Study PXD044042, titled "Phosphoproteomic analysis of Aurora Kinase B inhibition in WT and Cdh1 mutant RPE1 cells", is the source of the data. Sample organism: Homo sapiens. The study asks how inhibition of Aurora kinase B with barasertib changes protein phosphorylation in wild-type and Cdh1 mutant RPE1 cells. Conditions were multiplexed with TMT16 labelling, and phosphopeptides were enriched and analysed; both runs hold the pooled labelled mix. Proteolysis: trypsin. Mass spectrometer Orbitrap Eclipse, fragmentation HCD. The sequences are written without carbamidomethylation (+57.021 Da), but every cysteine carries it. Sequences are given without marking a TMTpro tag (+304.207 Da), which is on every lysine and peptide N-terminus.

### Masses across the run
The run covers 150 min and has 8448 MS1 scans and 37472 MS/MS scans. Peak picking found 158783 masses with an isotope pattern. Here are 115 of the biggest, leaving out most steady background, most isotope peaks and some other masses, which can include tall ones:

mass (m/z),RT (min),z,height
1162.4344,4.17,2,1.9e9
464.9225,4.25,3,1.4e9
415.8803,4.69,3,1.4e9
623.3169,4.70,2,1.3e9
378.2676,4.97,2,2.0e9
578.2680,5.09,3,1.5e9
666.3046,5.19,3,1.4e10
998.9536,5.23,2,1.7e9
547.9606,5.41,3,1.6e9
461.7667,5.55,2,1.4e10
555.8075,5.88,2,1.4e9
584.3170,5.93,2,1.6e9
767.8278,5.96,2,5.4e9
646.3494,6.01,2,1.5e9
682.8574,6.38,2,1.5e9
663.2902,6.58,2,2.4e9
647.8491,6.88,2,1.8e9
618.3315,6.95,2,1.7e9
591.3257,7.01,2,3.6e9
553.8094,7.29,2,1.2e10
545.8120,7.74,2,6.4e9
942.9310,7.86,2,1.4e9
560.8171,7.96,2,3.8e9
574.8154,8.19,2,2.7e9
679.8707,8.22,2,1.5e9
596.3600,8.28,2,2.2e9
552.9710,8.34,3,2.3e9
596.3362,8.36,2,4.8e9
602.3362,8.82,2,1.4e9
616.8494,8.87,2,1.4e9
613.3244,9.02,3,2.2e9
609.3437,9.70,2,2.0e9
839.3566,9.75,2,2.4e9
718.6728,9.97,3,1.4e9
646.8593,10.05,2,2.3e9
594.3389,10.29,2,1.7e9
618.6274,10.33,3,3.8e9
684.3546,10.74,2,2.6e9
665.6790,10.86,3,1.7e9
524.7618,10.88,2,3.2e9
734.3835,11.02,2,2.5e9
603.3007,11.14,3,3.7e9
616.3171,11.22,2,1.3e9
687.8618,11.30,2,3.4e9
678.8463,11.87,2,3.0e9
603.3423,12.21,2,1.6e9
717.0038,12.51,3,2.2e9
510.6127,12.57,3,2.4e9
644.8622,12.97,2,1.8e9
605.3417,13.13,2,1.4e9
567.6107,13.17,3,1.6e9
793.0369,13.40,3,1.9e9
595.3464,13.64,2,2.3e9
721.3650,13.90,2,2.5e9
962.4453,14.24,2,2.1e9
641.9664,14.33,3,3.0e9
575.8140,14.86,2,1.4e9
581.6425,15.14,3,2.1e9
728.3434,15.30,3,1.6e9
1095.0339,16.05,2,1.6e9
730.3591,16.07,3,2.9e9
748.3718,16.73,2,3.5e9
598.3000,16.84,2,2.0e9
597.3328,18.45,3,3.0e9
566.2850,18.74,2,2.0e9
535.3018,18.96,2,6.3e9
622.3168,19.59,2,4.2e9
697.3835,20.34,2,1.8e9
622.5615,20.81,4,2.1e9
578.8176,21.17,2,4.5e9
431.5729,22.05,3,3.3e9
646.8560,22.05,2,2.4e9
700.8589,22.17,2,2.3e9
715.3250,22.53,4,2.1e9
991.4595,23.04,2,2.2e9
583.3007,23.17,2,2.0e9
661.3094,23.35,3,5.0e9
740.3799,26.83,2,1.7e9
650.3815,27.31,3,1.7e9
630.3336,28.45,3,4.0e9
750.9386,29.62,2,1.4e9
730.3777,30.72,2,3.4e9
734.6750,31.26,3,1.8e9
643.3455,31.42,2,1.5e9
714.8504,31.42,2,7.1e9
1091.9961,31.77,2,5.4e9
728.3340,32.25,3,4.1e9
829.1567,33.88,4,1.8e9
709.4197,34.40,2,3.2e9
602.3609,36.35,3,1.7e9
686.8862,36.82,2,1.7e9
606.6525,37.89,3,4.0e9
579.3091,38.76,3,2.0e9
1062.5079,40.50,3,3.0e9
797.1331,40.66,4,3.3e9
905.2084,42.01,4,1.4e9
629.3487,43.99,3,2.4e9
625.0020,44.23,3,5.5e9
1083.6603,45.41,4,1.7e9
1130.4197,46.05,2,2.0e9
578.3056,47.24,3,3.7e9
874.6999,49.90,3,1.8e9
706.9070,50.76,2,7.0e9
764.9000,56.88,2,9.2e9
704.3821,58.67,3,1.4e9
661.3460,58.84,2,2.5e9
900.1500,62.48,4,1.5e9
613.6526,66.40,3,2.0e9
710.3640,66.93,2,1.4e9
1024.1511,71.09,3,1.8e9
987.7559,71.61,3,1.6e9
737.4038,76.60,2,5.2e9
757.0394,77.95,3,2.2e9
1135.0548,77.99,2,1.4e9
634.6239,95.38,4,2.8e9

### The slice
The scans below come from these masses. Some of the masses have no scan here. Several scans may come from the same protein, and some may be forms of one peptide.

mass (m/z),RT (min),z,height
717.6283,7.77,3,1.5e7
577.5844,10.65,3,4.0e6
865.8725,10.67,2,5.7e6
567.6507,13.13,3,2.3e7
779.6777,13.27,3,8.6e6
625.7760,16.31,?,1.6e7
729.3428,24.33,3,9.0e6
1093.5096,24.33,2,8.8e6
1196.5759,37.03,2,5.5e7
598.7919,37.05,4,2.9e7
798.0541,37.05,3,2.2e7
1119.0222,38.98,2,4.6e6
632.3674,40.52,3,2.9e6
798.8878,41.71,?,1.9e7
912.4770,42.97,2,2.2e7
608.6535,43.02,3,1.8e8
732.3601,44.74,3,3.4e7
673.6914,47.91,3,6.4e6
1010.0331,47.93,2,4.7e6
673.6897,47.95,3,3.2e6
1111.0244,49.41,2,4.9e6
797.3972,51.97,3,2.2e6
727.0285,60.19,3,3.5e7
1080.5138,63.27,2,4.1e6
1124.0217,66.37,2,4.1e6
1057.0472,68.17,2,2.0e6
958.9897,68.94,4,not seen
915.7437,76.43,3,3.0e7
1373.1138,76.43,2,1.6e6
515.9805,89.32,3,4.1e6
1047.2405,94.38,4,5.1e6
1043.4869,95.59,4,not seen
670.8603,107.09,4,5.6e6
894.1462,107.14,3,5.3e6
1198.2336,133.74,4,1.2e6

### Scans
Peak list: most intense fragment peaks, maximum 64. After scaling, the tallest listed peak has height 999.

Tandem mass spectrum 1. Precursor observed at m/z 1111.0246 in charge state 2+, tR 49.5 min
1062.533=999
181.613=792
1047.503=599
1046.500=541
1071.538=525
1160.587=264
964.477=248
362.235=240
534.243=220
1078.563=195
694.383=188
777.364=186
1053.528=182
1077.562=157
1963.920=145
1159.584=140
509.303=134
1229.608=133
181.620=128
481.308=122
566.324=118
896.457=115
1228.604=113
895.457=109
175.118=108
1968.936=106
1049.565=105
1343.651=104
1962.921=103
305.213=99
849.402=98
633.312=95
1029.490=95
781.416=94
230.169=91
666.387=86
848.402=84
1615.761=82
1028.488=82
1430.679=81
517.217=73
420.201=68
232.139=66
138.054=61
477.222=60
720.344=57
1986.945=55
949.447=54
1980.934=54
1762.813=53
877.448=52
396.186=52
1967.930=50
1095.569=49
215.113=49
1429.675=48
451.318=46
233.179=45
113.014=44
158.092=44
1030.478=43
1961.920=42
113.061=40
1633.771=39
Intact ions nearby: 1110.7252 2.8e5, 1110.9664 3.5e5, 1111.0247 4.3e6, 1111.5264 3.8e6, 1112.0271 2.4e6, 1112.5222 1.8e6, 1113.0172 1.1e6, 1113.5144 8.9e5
Proposed peptide: GFGQSNS(+79.97)LPTAGSVGGGMGR, high
Ions assigned:
mz,ion
158.092,y1-17
175.118,y1
215.113,y2-17
232.139,y2
305.213,cleaved tag
362.235,b1
420.201,y4
477.222,y5
481.308,a2
509.303,b2
517.217,y6-17
534.243,y6
566.324,b3
633.312,y7
666.387,a4
694.383,b4
720.344,y8
777.364,y9
781.416,b5
848.402,y10
877.448,b6-18
895.457,b6
896.457,b6 iso1
949.447,y11
964.477,b7-98
1028.488,y12-18
1029.490,y12-18 iso1
1046.500,y12
1047.503,y12 iso1
1077.562,b8-98
1078.563,b8-98 iso1
1159.584,y13
1228.604,y14-98
1229.608,y14-98 iso1
1429.675,y16-98
1430.679,y16-98 iso1

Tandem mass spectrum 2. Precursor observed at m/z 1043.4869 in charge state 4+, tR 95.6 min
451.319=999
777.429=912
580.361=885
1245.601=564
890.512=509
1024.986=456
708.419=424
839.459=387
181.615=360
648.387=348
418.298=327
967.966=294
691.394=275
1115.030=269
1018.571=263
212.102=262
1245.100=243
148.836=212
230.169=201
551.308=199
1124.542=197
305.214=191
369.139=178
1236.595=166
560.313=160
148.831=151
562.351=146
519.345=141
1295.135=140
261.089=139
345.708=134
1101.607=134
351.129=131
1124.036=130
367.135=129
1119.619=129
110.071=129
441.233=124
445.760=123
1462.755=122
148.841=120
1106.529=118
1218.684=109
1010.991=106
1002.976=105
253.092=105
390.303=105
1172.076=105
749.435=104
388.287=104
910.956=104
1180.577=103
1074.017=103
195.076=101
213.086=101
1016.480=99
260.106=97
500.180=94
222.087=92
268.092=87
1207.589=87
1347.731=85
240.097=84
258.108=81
Proposed peptide: LTEELQTVEN(+0.98)GY(+79.97)HDNPTLEVMETSSEMQEK, medium
Ions assigned:
mz,ion
110.071,imm H
212.102,internal NP
240.097,internal QE-18
253.092,internal HD
258.108,internal QE
260.106,internal MQ
261.089,internal ME
305.214,cleaved tag
345.708,y3-18^2
367.135,internal HDN
390.303,a1
418.298,b1
441.233,internal PTLE
451.319,y1
519.345,b2
562.351,y2-18
580.361,y2
648.387,b3
691.394,y3-17
708.419,y3
749.435,a4
777.429,b4
839.459,y4
890.512,b5
1018.571,b6
1101.607,b7-18
1119.619,b7
1218.684,b8
1347.731,b9
1462.755,b10

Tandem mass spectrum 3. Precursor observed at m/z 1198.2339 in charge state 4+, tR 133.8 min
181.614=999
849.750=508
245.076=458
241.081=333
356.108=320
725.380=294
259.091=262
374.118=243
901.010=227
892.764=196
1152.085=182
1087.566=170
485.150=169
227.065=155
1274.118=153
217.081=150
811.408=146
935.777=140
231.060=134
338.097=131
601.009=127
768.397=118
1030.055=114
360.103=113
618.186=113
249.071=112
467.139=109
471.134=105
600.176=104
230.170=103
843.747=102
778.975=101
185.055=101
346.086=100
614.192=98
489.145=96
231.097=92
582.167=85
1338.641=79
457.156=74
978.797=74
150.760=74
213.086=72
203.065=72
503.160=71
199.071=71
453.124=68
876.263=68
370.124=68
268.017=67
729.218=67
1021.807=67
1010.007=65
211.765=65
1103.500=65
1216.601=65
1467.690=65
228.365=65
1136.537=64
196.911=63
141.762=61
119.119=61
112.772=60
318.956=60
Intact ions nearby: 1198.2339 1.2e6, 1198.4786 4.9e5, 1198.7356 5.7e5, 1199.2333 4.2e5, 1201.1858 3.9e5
Proposed peptide: unknown

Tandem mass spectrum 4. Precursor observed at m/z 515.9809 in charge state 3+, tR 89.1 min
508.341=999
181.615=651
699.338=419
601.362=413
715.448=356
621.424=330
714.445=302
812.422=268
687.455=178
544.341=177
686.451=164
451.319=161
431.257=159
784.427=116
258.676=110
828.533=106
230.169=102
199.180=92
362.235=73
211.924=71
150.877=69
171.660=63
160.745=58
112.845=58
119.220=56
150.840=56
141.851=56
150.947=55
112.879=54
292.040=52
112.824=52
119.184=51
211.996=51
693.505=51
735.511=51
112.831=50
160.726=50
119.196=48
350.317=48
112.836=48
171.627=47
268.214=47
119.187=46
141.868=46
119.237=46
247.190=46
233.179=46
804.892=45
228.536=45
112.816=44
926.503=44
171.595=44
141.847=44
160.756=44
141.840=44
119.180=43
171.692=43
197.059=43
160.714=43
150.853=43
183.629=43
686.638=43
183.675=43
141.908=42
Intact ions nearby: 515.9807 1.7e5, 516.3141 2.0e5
Proposed peptide: GS(+79.97)IGLLLGK, high
Ions assigned:
mz,ion
362.235,b1
431.257,b2-98
451.319,y1
508.341,y2
544.341,b3-98
601.362,b4-98
621.424,y3
699.338,b4
714.445,b5-98
784.427,a5
812.422,b5

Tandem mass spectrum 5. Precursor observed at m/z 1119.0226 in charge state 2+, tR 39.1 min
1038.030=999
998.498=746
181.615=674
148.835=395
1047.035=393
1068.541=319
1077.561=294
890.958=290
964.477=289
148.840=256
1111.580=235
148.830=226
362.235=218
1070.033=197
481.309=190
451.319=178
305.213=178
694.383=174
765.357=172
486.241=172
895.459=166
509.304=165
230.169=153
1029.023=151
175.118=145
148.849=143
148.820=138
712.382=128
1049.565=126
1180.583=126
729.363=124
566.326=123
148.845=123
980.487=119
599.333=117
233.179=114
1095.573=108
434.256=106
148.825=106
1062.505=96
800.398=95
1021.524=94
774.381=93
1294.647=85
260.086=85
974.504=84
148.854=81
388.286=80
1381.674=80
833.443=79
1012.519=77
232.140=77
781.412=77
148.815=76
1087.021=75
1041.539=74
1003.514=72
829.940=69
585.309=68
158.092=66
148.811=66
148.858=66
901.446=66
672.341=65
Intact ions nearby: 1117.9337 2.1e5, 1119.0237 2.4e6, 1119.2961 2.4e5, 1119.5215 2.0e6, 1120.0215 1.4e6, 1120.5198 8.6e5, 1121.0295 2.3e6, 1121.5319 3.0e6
Proposed peptide: GFGQSNS(+79.97)LPTAGSVGGGM(+15.99)GR, low; else GFGQSNSLPT(+79.97)AGSVGGGM(+15.99)GR, very low; else GFGQSNSLPTAGS(+79.97)VGGGM(+15.99)GR, very low
Ions assigned (top candidate):
mz,ion
158.092,y1-17
175.118,y1
232.140,y2
305.213,cleaved tag
362.235,b1
481.309,a2
486.241,y6-64
509.304,b2
566.326,b3
585.309,y7-64
672.341,y8-64
694.383,b4
729.363,y9-64
781.412,b5
800.398,y10-64
895.459,b6
901.446,y11-64
964.477,b7-98
998.498,y12-64
1062.505,y12
1070.033,parent-98^2
1077.561,b8-98
1087.021,parent-64^2
1111.580,y13-64

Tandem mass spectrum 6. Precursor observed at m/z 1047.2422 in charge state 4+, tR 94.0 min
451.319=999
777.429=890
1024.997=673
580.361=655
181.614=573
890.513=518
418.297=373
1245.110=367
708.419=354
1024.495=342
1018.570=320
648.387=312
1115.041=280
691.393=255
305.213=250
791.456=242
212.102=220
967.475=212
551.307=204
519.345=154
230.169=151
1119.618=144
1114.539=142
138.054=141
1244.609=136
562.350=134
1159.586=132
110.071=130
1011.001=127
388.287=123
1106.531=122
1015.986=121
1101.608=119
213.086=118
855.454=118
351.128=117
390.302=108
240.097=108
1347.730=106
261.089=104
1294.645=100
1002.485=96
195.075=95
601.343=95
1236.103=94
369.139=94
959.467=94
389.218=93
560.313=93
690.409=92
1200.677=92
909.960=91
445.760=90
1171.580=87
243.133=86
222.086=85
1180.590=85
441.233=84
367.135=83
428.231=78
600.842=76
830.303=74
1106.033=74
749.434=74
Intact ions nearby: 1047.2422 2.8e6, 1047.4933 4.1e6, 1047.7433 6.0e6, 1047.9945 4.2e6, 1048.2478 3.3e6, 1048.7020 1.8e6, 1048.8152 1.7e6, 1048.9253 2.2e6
Proposed peptide: LTEELQTVENGYHDNPTLEVMETS(+79.97)SEM(+15.99)QEK, very low; else LTEELQTVENGYHDNPTLEVMETSS(+79.97)EM(+15.99)QEK, very low; else LTEELQTVENGYHDNPTLEVMET(+79.97)SSEM(+15.99)QEK, very low; else LTEELQTVENGYHDNPT(+79.97)LEVMETSSEM(+15.99)QEK, very low
Ions assigned (top candidate):
mz,ion
110.071,imm H
212.102,internal NP
243.133,internal EL
261.089,internal ME
305.213,cleaved tag
367.135,internal HDN
390.302,a1
418.297,b1
428.231,y4^2
441.233,internal PTLE
451.319,y1
519.345,b2
562.350,y2-18
580.361,y2
648.387,b3
690.409,y3-18
691.393,y3-17
708.419,y3
749.434,a4
777.429,b4
791.456,y4-64
855.454,y4
890.513,b5
909.960,b13^2
967.475,b14^2
1015.986,b15-17^2
1018.570,b6
1024.495,b15^2
1024.997,b15^2 iso1
1101.608,b7-18
1114.539,b17-18^2
1115.041,b17-17^2
1119.618,b7
1171.580,b18-17^2
1200.677,b8-18
1236.103,b19-17^2
1244.609,b19^2
1245.110,b19^2 iso1
1347.730,b9

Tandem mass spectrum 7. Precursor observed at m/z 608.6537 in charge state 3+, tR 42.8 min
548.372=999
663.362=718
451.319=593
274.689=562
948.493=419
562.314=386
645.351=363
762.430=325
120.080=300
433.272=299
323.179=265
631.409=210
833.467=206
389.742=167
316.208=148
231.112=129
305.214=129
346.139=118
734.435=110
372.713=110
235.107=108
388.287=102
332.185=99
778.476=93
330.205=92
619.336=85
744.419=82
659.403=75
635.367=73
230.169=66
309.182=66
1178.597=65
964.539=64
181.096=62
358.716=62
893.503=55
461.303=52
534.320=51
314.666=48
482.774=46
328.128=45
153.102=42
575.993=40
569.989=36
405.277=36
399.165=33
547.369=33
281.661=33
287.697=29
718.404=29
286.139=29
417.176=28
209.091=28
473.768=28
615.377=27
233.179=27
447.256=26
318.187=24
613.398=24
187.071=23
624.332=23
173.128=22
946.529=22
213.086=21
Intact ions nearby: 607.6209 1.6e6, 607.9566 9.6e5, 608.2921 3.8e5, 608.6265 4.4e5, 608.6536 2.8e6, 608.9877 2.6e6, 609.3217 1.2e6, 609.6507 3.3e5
Proposed peptide: QETVADFT(+79.97)PK, high
Ions assigned:
mz,ion
120.080,imm F
187.071,internal AD
274.689,y2^2
286.139,internal VAD
305.214,cleaved tag
316.208,y3-98^2
389.742,y4-98^2
405.277,a1
433.272,b1
447.256,y5-98^2
451.319,y1
482.774,y6-98^2
534.320,a2
548.372,y2
562.314,b2
575.993,parent-98^3
631.409,y3-98
635.367,a3
645.351,b3-18
663.362,b3
734.435,a4
744.419,b4-18
762.430,b4
778.476,y4-98
833.467,b5
893.503,y5-98
948.493,b6
964.539,y6-98
1178.597,b8-98

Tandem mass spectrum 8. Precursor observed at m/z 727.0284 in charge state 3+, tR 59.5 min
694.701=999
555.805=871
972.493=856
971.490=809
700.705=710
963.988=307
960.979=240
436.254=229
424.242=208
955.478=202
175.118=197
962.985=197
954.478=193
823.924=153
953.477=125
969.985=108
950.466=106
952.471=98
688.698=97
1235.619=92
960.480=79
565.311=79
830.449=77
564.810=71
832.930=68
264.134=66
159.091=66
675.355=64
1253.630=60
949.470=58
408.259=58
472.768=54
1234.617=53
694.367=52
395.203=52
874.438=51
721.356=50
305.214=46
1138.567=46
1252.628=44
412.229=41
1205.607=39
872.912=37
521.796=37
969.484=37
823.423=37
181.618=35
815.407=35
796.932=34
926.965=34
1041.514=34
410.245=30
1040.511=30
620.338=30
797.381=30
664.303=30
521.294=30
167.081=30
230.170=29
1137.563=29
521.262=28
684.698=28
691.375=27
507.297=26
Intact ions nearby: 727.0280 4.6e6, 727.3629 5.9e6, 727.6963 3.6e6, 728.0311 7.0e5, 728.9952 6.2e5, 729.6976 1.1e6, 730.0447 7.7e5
Proposed peptide: MPSARPPS(+79.97)PPLSSWER, high
Ions assigned:
mz,ion
159.091,imm W
175.118,y1
305.214,cleaved tag
408.259,a1
412.229,internal PSAR
424.242,b5^2
436.254,b1
472.768,b6^2
521.294,b7^2
521.796,b7^2 iso1
555.805,b8-98^2
620.338,b3
664.303,y5
691.375,b4
694.367,parent-98^3
721.356,parent-17^3
823.423,y15-98^2
830.449,b5-17
874.438,y7
953.477,y8-18
971.490,y8
972.493,y8 iso1
1040.511,y9-98
1041.514,y9-98 iso1
1137.563,y10-98
1234.617,y11-98

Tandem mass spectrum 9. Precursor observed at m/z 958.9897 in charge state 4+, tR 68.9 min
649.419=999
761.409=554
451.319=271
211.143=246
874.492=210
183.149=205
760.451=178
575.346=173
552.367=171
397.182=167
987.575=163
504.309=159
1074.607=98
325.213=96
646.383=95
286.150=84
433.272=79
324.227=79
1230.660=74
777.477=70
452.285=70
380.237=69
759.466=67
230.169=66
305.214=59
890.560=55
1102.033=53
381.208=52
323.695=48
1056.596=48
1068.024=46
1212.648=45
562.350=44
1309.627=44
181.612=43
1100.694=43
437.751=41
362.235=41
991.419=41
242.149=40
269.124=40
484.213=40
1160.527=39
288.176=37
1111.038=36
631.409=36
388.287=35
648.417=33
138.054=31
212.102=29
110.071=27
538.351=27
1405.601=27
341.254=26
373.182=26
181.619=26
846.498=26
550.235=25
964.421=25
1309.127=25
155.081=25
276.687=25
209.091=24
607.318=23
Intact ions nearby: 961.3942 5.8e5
Proposed peptide: GAAAADLLSSS(+79.97)PESQHGGTQSPGGGQPLLQPTK, low; else GAAAADLLSSSPESQHGGTQS(+79.97)PGGGQPLLQPTK, very low; else GAAAADLLSS(+79.97)SPESQHGGTQSPGGGQPLLQPTK, very low; else GAAAADLLSSSPES(+79.97)QHGGTQSPGGGQPLLQPTK, very low
Ions assigned (top candidate):
mz,ion
110.071,imm H
155.081,internal PG
183.149,internal PL-28
211.143,internal PL
212.102,internal PGG
242.149,internal LQ
269.124,internal PGGG
276.687,y2^2
305.214,cleaved tag
324.227,internal PLL
325.213,y3^2
362.235,b1
380.237,y4-18^2
397.182,internal PGGGQ
433.272,b2
451.319,y1
452.285,internal QPLL
504.309,b3
552.367,y2
575.346,b4
631.409,y3-18
646.383,b5
649.419,y3
759.466,y4-18
760.451,y4-17
761.409,b6
777.477,y4
846.498,a7
874.492,b7
890.560,y5
987.575,b8
1056.596,b9-18
1074.607,b9
1100.694,y7
1160.527,b21-17^2
1230.660,b11-98

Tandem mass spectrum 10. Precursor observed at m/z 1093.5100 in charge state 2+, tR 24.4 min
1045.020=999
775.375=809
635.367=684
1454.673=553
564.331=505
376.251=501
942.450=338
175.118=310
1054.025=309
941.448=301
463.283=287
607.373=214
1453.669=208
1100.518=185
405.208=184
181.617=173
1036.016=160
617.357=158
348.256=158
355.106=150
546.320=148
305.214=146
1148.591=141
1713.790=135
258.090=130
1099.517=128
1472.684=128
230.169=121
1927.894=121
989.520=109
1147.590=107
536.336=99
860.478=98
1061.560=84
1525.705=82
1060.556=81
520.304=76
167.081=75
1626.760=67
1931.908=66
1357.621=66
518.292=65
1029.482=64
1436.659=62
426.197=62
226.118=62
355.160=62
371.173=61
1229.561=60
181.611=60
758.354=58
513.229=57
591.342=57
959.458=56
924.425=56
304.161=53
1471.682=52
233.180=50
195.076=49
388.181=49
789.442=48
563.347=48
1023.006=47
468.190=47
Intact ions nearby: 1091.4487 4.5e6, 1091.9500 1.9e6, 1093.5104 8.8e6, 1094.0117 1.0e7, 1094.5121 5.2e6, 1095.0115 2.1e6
Proposed peptide: ASTAPGAEASPS(+79.97)PCITER, fairly high; else ASTAPGAEAS(+79.97)PSPCITER, very low
Ions assigned (top candidate):
mz,ion
175.118,y1
226.118,internal APG
258.090,internal PC
304.161,y2
305.214,cleaved tag
348.256,a1
355.160,internal PGAE
371.173,internal PCI
376.251,b1
388.181,y3-17
405.208,y3
426.197,internal PGAEA
463.283,b2
513.229,internal PGAEAS
518.292,y4
536.336,a3
546.320,b3-18
564.331,b3
607.373,a4
617.357,b4-18
635.367,b4
758.354,y6-17
775.375,y6
789.442,b6
860.478,b7
941.448,y8-98
942.450,y8-98 iso1
989.520,b8
1060.556,b9
1061.560,b9 iso1
1099.517,y10-98
1147.590,b10
1148.591,b10 iso1
1453.669,y14-98

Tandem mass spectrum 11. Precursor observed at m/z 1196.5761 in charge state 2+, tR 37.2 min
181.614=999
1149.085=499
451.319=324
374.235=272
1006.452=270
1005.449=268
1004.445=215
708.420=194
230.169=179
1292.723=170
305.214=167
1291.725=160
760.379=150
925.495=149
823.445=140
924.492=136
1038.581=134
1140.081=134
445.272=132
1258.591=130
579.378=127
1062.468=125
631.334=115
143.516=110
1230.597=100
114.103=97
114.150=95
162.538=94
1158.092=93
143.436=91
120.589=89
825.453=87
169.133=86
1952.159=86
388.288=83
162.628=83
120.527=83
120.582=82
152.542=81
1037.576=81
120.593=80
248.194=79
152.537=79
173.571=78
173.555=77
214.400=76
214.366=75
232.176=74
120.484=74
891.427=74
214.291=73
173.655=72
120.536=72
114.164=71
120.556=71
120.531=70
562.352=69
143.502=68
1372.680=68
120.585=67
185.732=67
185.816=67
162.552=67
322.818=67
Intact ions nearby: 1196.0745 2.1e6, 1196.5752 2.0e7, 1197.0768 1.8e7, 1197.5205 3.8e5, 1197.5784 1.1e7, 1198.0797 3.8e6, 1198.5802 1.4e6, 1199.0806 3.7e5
Proposed peptide: S(+79.97)AGEEEDGPVLTDEQK, high
Ions assigned:
mz,ion
305.214,cleaved tag
445.272,b2-98
451.319,y1
562.352,y2-17
579.378,y2
631.334,b4-98
708.420,y3
760.379,b5-98
823.445,y4
924.492,y5
925.495,y5 iso1
1004.445,b7-98
1005.449,b7-98 iso1
1006.452,b7-98 iso2
1037.576,y6

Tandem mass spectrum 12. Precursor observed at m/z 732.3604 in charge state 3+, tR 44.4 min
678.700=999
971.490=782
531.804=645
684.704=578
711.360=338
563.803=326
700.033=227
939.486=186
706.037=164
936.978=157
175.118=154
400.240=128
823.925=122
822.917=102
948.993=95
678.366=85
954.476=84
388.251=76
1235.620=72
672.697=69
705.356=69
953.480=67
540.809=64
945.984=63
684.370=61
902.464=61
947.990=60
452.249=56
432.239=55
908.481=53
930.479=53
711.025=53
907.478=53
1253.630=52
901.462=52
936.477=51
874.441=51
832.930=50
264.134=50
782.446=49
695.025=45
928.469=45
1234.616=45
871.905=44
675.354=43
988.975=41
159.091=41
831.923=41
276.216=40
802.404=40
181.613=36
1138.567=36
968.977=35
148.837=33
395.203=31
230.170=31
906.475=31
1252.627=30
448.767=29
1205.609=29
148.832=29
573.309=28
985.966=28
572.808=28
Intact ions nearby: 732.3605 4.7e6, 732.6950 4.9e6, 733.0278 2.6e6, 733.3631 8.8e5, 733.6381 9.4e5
Compared with scan 8, the neutral mass is about 16.00 Da heavier. Shared peaks include that scan's y1, y7 and y8. Moved by the same mass, divided by the ion's charge: scan 8's b1 to 452.249, b5^2 to 432.239.
Proposed peptide: M(+15.99)PSARPPS(+79.97)PPLSSWER, fairly high
Ions assigned:
mz,ion
159.091,imm W
175.118,y1
432.239,b5^2
452.249,b1
563.803,b8-98^2
711.025,parent-64^3
874.441,y7
953.480,y8-18
971.490,y8
1234.616,y11-98

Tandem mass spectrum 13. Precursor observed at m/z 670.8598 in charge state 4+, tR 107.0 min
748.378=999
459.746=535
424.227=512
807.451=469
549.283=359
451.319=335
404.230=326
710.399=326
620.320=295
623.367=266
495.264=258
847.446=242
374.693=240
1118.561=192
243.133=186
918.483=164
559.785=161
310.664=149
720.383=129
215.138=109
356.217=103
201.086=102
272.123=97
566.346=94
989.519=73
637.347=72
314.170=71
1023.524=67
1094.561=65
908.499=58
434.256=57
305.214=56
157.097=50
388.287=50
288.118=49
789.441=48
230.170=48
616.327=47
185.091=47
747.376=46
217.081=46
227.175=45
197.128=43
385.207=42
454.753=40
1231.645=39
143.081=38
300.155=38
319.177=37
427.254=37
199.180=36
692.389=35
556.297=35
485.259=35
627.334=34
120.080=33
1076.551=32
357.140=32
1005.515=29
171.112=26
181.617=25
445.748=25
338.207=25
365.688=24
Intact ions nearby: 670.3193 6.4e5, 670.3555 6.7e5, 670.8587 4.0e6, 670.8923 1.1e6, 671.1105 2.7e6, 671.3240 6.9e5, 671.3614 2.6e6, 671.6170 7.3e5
Proposed peptide: EDAQVAAEILEIADTPSGDK, high
Ions assigned:
mz,ion
143.081,internal AA
157.097,internal PS-28
171.112,internal VA
185.091,internal PS
199.180,internal IL-28
201.086,internal AE
215.138,internal EI-28
217.081,internal DT
227.175,internal IL
243.133,internal EI
272.123,internal AAE
288.118,internal ADT
300.155,internal IAD
305.214,cleaved tag
314.170,internal AEI
338.207,internal EIL-18
356.217,internal EIL
357.140,internal PSGD
385.207,internal AAEI
404.230,y5^2
427.254,internal AEIL
434.256,b1
445.748,y6-18^2
451.319,y1
454.753,y6^2
485.259,internal EILE
549.283,b2
566.346,y2
620.320,b3
623.367,y3
692.389,y4-18
710.399,y4
720.383,a4
748.378,b4
789.441,y5-18
807.451,y5
847.446,b5
908.499,y6
918.483,b6
989.519,b7
1005.515,y7-18
1023.524,y7
1076.551,y8-18
1094.561,y8
1118.561,b8
1231.645,b9

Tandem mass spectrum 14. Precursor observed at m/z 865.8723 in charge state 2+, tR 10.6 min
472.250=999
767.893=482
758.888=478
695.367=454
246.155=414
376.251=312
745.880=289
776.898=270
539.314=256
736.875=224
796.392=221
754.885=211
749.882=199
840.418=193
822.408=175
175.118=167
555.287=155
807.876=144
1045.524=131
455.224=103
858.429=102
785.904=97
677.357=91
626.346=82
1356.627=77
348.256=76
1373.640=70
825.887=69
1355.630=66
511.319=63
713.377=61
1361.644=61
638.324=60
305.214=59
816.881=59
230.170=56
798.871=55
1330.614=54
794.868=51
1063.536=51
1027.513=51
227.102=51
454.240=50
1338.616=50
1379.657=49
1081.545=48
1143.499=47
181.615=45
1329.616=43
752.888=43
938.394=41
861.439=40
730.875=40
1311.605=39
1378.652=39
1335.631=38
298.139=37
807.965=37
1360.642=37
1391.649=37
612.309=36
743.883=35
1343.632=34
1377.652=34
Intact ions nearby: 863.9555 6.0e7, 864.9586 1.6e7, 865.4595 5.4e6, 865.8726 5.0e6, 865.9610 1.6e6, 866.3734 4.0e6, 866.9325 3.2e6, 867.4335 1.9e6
Proposed peptide: AYSS(+79.97)PSTT(+79.97)PEAR, fairly high
Ions assigned:
mz,ion
175.118,y1
227.102,internal PE
246.155,y2
298.139,internal PEA
305.214,cleaved tag
348.256,a1
376.251,b1
454.240,y4-18
455.224,y4-17
472.250,y4
511.319,a2
539.314,b2
555.287,y5-98
626.346,b3
695.367,b4-98
816.881,parent-98^2
840.418,y8-98
938.394,y8

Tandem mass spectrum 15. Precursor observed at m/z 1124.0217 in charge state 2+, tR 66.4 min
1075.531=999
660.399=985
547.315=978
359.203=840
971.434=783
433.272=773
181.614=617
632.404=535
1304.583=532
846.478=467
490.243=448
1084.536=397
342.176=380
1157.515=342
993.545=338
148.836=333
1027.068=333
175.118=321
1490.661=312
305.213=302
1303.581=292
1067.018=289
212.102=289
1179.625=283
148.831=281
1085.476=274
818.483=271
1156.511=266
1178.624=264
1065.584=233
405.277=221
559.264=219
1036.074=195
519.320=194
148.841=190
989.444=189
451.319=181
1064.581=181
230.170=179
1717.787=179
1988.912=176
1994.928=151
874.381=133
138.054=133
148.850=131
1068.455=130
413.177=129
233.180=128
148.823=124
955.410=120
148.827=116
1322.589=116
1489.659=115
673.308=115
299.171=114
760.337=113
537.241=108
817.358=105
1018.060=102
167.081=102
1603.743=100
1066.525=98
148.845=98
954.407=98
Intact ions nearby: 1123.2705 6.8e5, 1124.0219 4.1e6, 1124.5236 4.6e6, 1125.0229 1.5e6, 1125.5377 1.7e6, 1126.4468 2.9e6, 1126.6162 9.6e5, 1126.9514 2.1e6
Proposed peptide: QNLWFANPGGSNS(+79.97)MPSR, high
Ions assigned:
mz,ion
175.118,y1
212.102,internal NP
305.213,cleaved tag
342.176,y3-17
359.203,y3
405.277,a1
413.177,internal PGGSN
433.272,b1
490.243,y4
519.320,a2
547.315,b2
559.264,y5-98
632.404,a3
660.399,b3
673.308,y6-98
760.337,y7-98
817.358,y8-98
818.483,a4
846.478,b4
874.381,y9-98
971.434,y10-98
993.545,b5
1064.581,b6
1065.584,b6 iso1
1085.476,y11-98
1156.511,y12-98
1157.515,y12-98 iso1
1178.624,b7
1179.625,b7 iso1
1303.581,y13-98
1489.659,y14-98

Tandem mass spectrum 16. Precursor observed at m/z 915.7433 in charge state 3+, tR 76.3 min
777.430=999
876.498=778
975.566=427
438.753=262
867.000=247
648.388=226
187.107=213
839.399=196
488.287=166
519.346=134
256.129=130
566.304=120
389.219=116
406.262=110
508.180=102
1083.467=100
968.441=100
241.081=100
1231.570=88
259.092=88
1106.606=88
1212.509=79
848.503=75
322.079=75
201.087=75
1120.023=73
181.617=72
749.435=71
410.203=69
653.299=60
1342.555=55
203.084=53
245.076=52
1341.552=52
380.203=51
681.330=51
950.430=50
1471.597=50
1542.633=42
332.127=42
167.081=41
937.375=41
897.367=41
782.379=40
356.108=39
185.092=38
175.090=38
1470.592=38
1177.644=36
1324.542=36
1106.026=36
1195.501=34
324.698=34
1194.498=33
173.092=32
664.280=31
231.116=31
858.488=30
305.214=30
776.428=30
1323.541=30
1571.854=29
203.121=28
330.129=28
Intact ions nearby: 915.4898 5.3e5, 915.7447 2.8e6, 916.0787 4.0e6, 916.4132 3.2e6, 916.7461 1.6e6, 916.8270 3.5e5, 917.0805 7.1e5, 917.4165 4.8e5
Proposed peptide: TLEEVVMAEEEDEGTDRPGS(+79.97)PA, high
Ions assigned:
mz,ion
173.092,internal AE-28
175.090,internal MA-28
187.107,y2
201.087,internal AE
203.084,internal MA
203.121,internal VM-28
231.116,internal VM
241.081,internal EE-18
245.076,internal ED
256.129,y3-98
259.092,internal EE
305.214,cleaved tag
322.079,internal PGS(+79.97)
330.129,internal AEE
332.127,internal MAE
406.262,b1
410.203,y5-98
508.180,y5
519.346,b2
566.304,y6-98
648.388,b3
664.280,y6
681.330,y7-98
749.435,a4
777.430,b4
782.379,y8-98
839.399,y9-98
848.503,a5
858.488,b5-18
876.498,b5
937.375,y9
968.441,y10-98
975.566,b6
1083.467,y11-98
1106.606,b7
1177.644,b8
1212.509,y12-98
1341.552,y13-98
1342.555,y13-98 iso1
1470.592,y14-98
1471.597,y14-98 iso1

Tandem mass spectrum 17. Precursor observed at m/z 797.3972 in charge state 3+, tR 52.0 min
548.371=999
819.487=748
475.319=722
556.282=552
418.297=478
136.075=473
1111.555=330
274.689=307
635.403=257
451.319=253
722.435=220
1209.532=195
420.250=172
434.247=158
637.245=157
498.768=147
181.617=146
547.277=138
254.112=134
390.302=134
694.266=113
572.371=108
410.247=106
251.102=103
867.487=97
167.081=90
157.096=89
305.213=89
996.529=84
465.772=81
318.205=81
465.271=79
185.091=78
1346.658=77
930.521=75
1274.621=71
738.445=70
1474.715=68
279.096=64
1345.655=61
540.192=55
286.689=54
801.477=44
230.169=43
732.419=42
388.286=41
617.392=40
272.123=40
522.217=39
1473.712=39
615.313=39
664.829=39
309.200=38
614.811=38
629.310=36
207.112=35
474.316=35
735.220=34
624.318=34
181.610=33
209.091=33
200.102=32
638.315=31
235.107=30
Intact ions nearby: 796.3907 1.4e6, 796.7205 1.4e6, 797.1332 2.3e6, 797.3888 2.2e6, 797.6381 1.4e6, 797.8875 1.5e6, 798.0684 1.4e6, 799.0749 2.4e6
Proposed peptide: no reliable match

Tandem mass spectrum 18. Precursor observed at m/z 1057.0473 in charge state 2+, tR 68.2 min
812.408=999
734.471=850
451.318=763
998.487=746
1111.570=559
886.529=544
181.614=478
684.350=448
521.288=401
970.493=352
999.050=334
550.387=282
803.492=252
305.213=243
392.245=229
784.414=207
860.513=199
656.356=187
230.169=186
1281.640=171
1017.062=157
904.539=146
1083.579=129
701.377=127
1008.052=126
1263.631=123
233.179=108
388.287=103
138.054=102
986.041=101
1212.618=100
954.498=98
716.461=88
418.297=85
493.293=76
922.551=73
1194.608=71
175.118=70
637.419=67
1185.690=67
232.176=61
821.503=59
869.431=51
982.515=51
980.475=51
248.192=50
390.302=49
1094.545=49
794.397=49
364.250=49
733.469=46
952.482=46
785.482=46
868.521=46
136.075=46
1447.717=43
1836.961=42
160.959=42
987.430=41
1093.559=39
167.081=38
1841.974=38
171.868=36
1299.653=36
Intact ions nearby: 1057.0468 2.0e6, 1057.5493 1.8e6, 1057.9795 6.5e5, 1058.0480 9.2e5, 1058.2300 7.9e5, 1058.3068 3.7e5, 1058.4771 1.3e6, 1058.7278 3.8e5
Proposed peptide: SEYQWITS(+79.97)PSVK, fairly high
Ions assigned:
mz,ion
136.075,imm Y
305.213,cleaved tag
364.250,a1
392.245,b1
451.318,y1
493.293,a2
521.288,b2
550.387,y2
637.419,y3
656.356,a3
684.350,b3
716.461,y4-18
734.471,y4
784.414,a4
794.397,b4-18
803.492,y5-98
812.408,b4
904.539,y6-98
970.493,a5
980.475,b5-18
998.487,b5
1008.052,parent-98^2
1083.579,a6
1093.559,b6-18
1094.545,b6-17
1111.570,b6
1194.608,b7-18
1212.618,b7
1281.640,b8-98

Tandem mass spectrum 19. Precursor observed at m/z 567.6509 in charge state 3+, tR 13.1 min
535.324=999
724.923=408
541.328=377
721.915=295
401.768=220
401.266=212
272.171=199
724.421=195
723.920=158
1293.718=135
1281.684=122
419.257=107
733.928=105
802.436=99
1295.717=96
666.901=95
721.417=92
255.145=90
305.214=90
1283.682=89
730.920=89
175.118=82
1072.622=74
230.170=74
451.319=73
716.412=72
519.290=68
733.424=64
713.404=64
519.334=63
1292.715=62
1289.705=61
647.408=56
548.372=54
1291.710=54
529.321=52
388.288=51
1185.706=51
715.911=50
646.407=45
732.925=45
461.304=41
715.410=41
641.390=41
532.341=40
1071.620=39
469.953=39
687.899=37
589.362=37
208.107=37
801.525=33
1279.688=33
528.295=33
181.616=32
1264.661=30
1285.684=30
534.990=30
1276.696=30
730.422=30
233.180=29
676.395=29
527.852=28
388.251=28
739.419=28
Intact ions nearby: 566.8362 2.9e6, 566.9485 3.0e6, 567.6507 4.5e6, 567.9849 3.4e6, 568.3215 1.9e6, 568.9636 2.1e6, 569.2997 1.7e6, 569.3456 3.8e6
Proposed peptide: none found

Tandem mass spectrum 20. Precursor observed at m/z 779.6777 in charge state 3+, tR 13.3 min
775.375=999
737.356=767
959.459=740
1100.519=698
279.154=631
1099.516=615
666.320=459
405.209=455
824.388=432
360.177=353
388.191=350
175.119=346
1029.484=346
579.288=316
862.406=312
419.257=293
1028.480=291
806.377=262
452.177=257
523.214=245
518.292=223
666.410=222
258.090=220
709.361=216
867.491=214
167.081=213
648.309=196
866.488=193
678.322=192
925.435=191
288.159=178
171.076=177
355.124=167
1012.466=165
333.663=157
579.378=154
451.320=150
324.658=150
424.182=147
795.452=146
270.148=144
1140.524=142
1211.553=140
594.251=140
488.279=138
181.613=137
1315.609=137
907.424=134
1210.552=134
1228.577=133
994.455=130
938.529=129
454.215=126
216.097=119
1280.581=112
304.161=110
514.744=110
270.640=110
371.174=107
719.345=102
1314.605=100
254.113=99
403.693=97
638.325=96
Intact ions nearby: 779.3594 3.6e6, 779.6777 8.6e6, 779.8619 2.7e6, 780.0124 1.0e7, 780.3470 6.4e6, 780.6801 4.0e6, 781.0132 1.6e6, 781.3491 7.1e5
Proposed peptide: NCSASTSQAS(+79.97)PSPCITER, high
Ions assigned:
mz,ion
175.119,y1
216.097,internal SQ
258.090,internal PC
304.161,y2
371.174,internal PCI
388.191,y6^2
405.209,y3
419.257,b1
514.744,y9-98^2
518.292,y4
579.288,b2
638.325,a3
648.309,b3-18
666.320,b3
678.322,y5
709.361,a4
719.345,b4-18
737.356,b4
775.375,y6
806.377,b5-18
824.388,b5
862.406,y7
907.424,b6-18
925.435,b6
959.459,y8
994.455,b7-18
1012.466,b7
1028.480,y9-98
1029.484,y9-98 iso1
1099.516,y10-98
1100.519,y10-98 iso1
1140.524,b8
1211.553,b9
1280.581,b10-98
1314.605,y12-98
1315.609,y12-98 iso1

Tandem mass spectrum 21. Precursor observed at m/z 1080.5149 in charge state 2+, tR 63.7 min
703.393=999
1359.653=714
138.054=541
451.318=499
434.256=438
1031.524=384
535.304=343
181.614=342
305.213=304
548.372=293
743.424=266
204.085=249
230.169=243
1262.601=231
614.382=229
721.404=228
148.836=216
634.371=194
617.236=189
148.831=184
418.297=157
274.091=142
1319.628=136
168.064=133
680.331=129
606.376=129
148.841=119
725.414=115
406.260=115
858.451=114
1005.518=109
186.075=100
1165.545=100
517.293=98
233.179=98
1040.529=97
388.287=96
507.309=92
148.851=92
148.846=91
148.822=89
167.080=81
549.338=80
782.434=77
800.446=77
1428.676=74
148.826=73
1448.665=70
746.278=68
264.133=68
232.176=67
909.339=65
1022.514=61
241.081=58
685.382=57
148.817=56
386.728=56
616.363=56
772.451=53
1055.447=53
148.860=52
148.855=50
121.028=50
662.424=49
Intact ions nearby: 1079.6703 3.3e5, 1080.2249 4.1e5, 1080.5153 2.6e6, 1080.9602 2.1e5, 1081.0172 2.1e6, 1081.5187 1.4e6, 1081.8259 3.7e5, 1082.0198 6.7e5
Proposed peptide: ETVS(+79.97)PPCFDEYK, high
Ions assigned:
mz,ion
305.213,cleaved tag
406.260,a1
434.256,b1
451.318,y1
507.309,a2
517.293,b2-18
535.304,b2
606.376,a3
614.382,y2
616.363,b3-18
617.236,internal PPCFD
634.371,b3
680.331,y8^2
703.393,b4-98
725.414,y3-18
743.424,y3
746.278,internal PPCFDE
800.446,b5-98
858.451,y4
1005.518,y5
1031.524,parent-98^2
1165.545,y6
1262.601,y7
1319.628,b9-98
1359.653,y8
1428.676,y9-98
1448.665,b10-98

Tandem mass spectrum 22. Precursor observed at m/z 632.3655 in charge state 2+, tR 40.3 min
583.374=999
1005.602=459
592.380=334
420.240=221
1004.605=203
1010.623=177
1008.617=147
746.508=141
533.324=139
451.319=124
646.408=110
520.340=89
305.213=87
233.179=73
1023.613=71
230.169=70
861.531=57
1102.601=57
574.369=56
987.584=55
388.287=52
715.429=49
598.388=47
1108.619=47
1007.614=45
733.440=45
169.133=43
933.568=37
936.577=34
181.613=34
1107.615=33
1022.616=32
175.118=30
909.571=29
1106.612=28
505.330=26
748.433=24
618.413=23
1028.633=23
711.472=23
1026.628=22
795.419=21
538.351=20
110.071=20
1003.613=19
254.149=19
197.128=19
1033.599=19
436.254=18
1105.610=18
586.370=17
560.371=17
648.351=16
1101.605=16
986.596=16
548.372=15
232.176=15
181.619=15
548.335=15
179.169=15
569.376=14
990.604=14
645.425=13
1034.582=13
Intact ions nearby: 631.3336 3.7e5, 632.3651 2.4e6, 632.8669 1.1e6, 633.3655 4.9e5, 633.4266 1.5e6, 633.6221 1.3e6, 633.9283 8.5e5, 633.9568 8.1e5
Proposed peptide: no reliable match

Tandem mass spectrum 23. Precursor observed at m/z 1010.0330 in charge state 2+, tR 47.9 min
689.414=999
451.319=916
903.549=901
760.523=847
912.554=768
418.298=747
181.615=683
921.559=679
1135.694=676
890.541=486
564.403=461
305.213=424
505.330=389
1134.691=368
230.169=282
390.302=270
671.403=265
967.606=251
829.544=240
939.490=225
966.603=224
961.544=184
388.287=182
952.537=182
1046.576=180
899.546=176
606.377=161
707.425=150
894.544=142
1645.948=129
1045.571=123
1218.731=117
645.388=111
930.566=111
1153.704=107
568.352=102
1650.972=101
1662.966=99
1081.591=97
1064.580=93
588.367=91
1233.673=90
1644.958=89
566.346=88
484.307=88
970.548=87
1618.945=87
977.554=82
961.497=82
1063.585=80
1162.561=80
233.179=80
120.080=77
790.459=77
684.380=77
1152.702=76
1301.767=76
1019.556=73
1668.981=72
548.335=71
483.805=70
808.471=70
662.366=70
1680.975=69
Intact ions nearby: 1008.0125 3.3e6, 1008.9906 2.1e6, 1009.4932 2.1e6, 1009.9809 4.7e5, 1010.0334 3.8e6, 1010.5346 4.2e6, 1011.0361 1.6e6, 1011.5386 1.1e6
Proposed peptide: LSTT(+79.97)PAHS(+79.97)PVLK, high
Ions assigned:
mz,ion
305.213,cleaved tag
390.302,a1
418.298,b1
451.319,y1
483.805,y6-98^2
505.330,b2
564.403,y2
588.367,b3-18
606.377,b3
689.414,b4-98
760.523,y4
829.544,y5-98
966.603,y6-98
967.606,y6-98 iso1
1046.576,y6-18
1064.580,y6
1134.691,y8-98

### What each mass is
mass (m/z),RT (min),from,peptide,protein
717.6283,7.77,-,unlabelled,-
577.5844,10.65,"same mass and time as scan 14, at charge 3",AYSS(+79.97)PSTT(+79.97)PEAR,SAMD4A
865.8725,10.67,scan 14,AYSS(+79.97)PSTT(+79.97)PEAR,SAMD4A
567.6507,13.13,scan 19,unlabelled,-
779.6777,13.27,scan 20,NCSASTSQAS(+79.97)PSPCITER,a variant or close relative of ARL6IP4
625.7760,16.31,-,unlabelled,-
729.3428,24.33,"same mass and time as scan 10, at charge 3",ASTAPGAEASPS(+79.97)PCITER (site uncertain),ARL6IP4
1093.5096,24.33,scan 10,ASTAPGAEASPS(+79.97)PCITER (site uncertain),ARL6IP4
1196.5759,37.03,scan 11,S(+79.97)AGEEEDGPVLTDEQK,ARL6IP4
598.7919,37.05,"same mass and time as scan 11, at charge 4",S(+79.97)AGEEEDGPVLTDEQK,ARL6IP4
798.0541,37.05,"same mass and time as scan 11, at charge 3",S(+79.97)AGEEEDGPVLTDEQK,ARL6IP4
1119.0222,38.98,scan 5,GFGQSNS(+79.97)LPTAGSVGGGM(+15.99)GR (site uncertain),SAMD4A
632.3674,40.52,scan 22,unlabelled,-
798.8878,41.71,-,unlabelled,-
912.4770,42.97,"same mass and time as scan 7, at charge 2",QETVADFT(+79.97)PK,PRPF40A
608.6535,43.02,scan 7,QETVADFT(+79.97)PK,PRPF40A
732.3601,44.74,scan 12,M(+15.99)PSARPPS(+79.97)PPLSSWER,KIF1C
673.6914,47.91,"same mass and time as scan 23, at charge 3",LSTT(+79.97)PAHS(+79.97)PVLK,AMOTL1
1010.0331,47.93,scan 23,LSTT(+79.97)PAHS(+79.97)PVLK,AMOTL1
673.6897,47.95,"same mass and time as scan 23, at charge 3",LSTT(+79.97)PAHS(+79.97)PVLK,AMOTL1
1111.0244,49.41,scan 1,GFGQSNS(+79.97)LPTAGSVGGGMGR,SAMD4A
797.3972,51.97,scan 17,unlabelled,-
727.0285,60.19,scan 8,MPSARPPS(+79.97)PPLSSWER,KIF1C
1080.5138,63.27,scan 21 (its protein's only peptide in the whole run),ETVS(+79.97)PPCFDEYK,PRDM2 (rests on one peptide)
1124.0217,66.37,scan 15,QNLWFANPGGSNS(+79.97)MPSR,SAMD4A
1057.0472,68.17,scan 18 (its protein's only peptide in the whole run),SEYQWITS(+79.97)PSVK,CEP78 (rests on one peptide)
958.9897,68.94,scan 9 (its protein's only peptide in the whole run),GAAAADLLSSS(+79.97)PESQHGGTQSPGGGQPLLQPTK (site uncertain),PTPN23 (rests on one peptide)
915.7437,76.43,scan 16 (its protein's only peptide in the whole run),TLEEVVMAEEEDEGTDRPGS(+79.97)PA,SAC3D1 (rests on one peptide)
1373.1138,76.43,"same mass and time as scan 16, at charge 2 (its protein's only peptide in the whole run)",TLEEVVMAEEEDEGTDRPGS(+79.97)PA,SAC3D1 (rests on one peptide)
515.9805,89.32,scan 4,GS(+79.97)IGLLLGK,AMOTL1
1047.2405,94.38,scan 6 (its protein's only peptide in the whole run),LTEELQTVENGYHDNPTLEVMETS(+79.97)SEM(+15.99)QEK (site uncertain),PODXL (rests on one peptide)
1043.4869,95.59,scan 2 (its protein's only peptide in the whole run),LTEELQTVEN(+0.98)GY(+79.97)HDNPTLEVMETSSEMQEK (uncertain),"PODXL, if the peptide is right (rests on one peptide)"
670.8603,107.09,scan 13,EDAQVAAEILEIADTPSGDK,ANXA6
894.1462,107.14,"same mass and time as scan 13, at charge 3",EDAQVAAEILEIADTPSGDK,ANXA6
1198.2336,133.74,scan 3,unlabelled,-

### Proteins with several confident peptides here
- Scans 1, 5, 14 and 15: 3 peptides of Protein Smaug homolog 1 (SAMD4A, Q9UPU9). These scans cover residues 417-428, 574-593 and 639-655 of its 718 residues.
- Scans 4 and 23: 2 peptides of Angiomotin-like protein 1 (AMOTL1, Q8IY63). These scans cover residues 827-835 and 899-910 of its 956 residues.
- Scans 10, 11 and 20: 3 peptides of ADP-ribosylation factor-like protein 6-interacting protein 4 (ARL6IP4, Q66PJ3) or of its close relatives.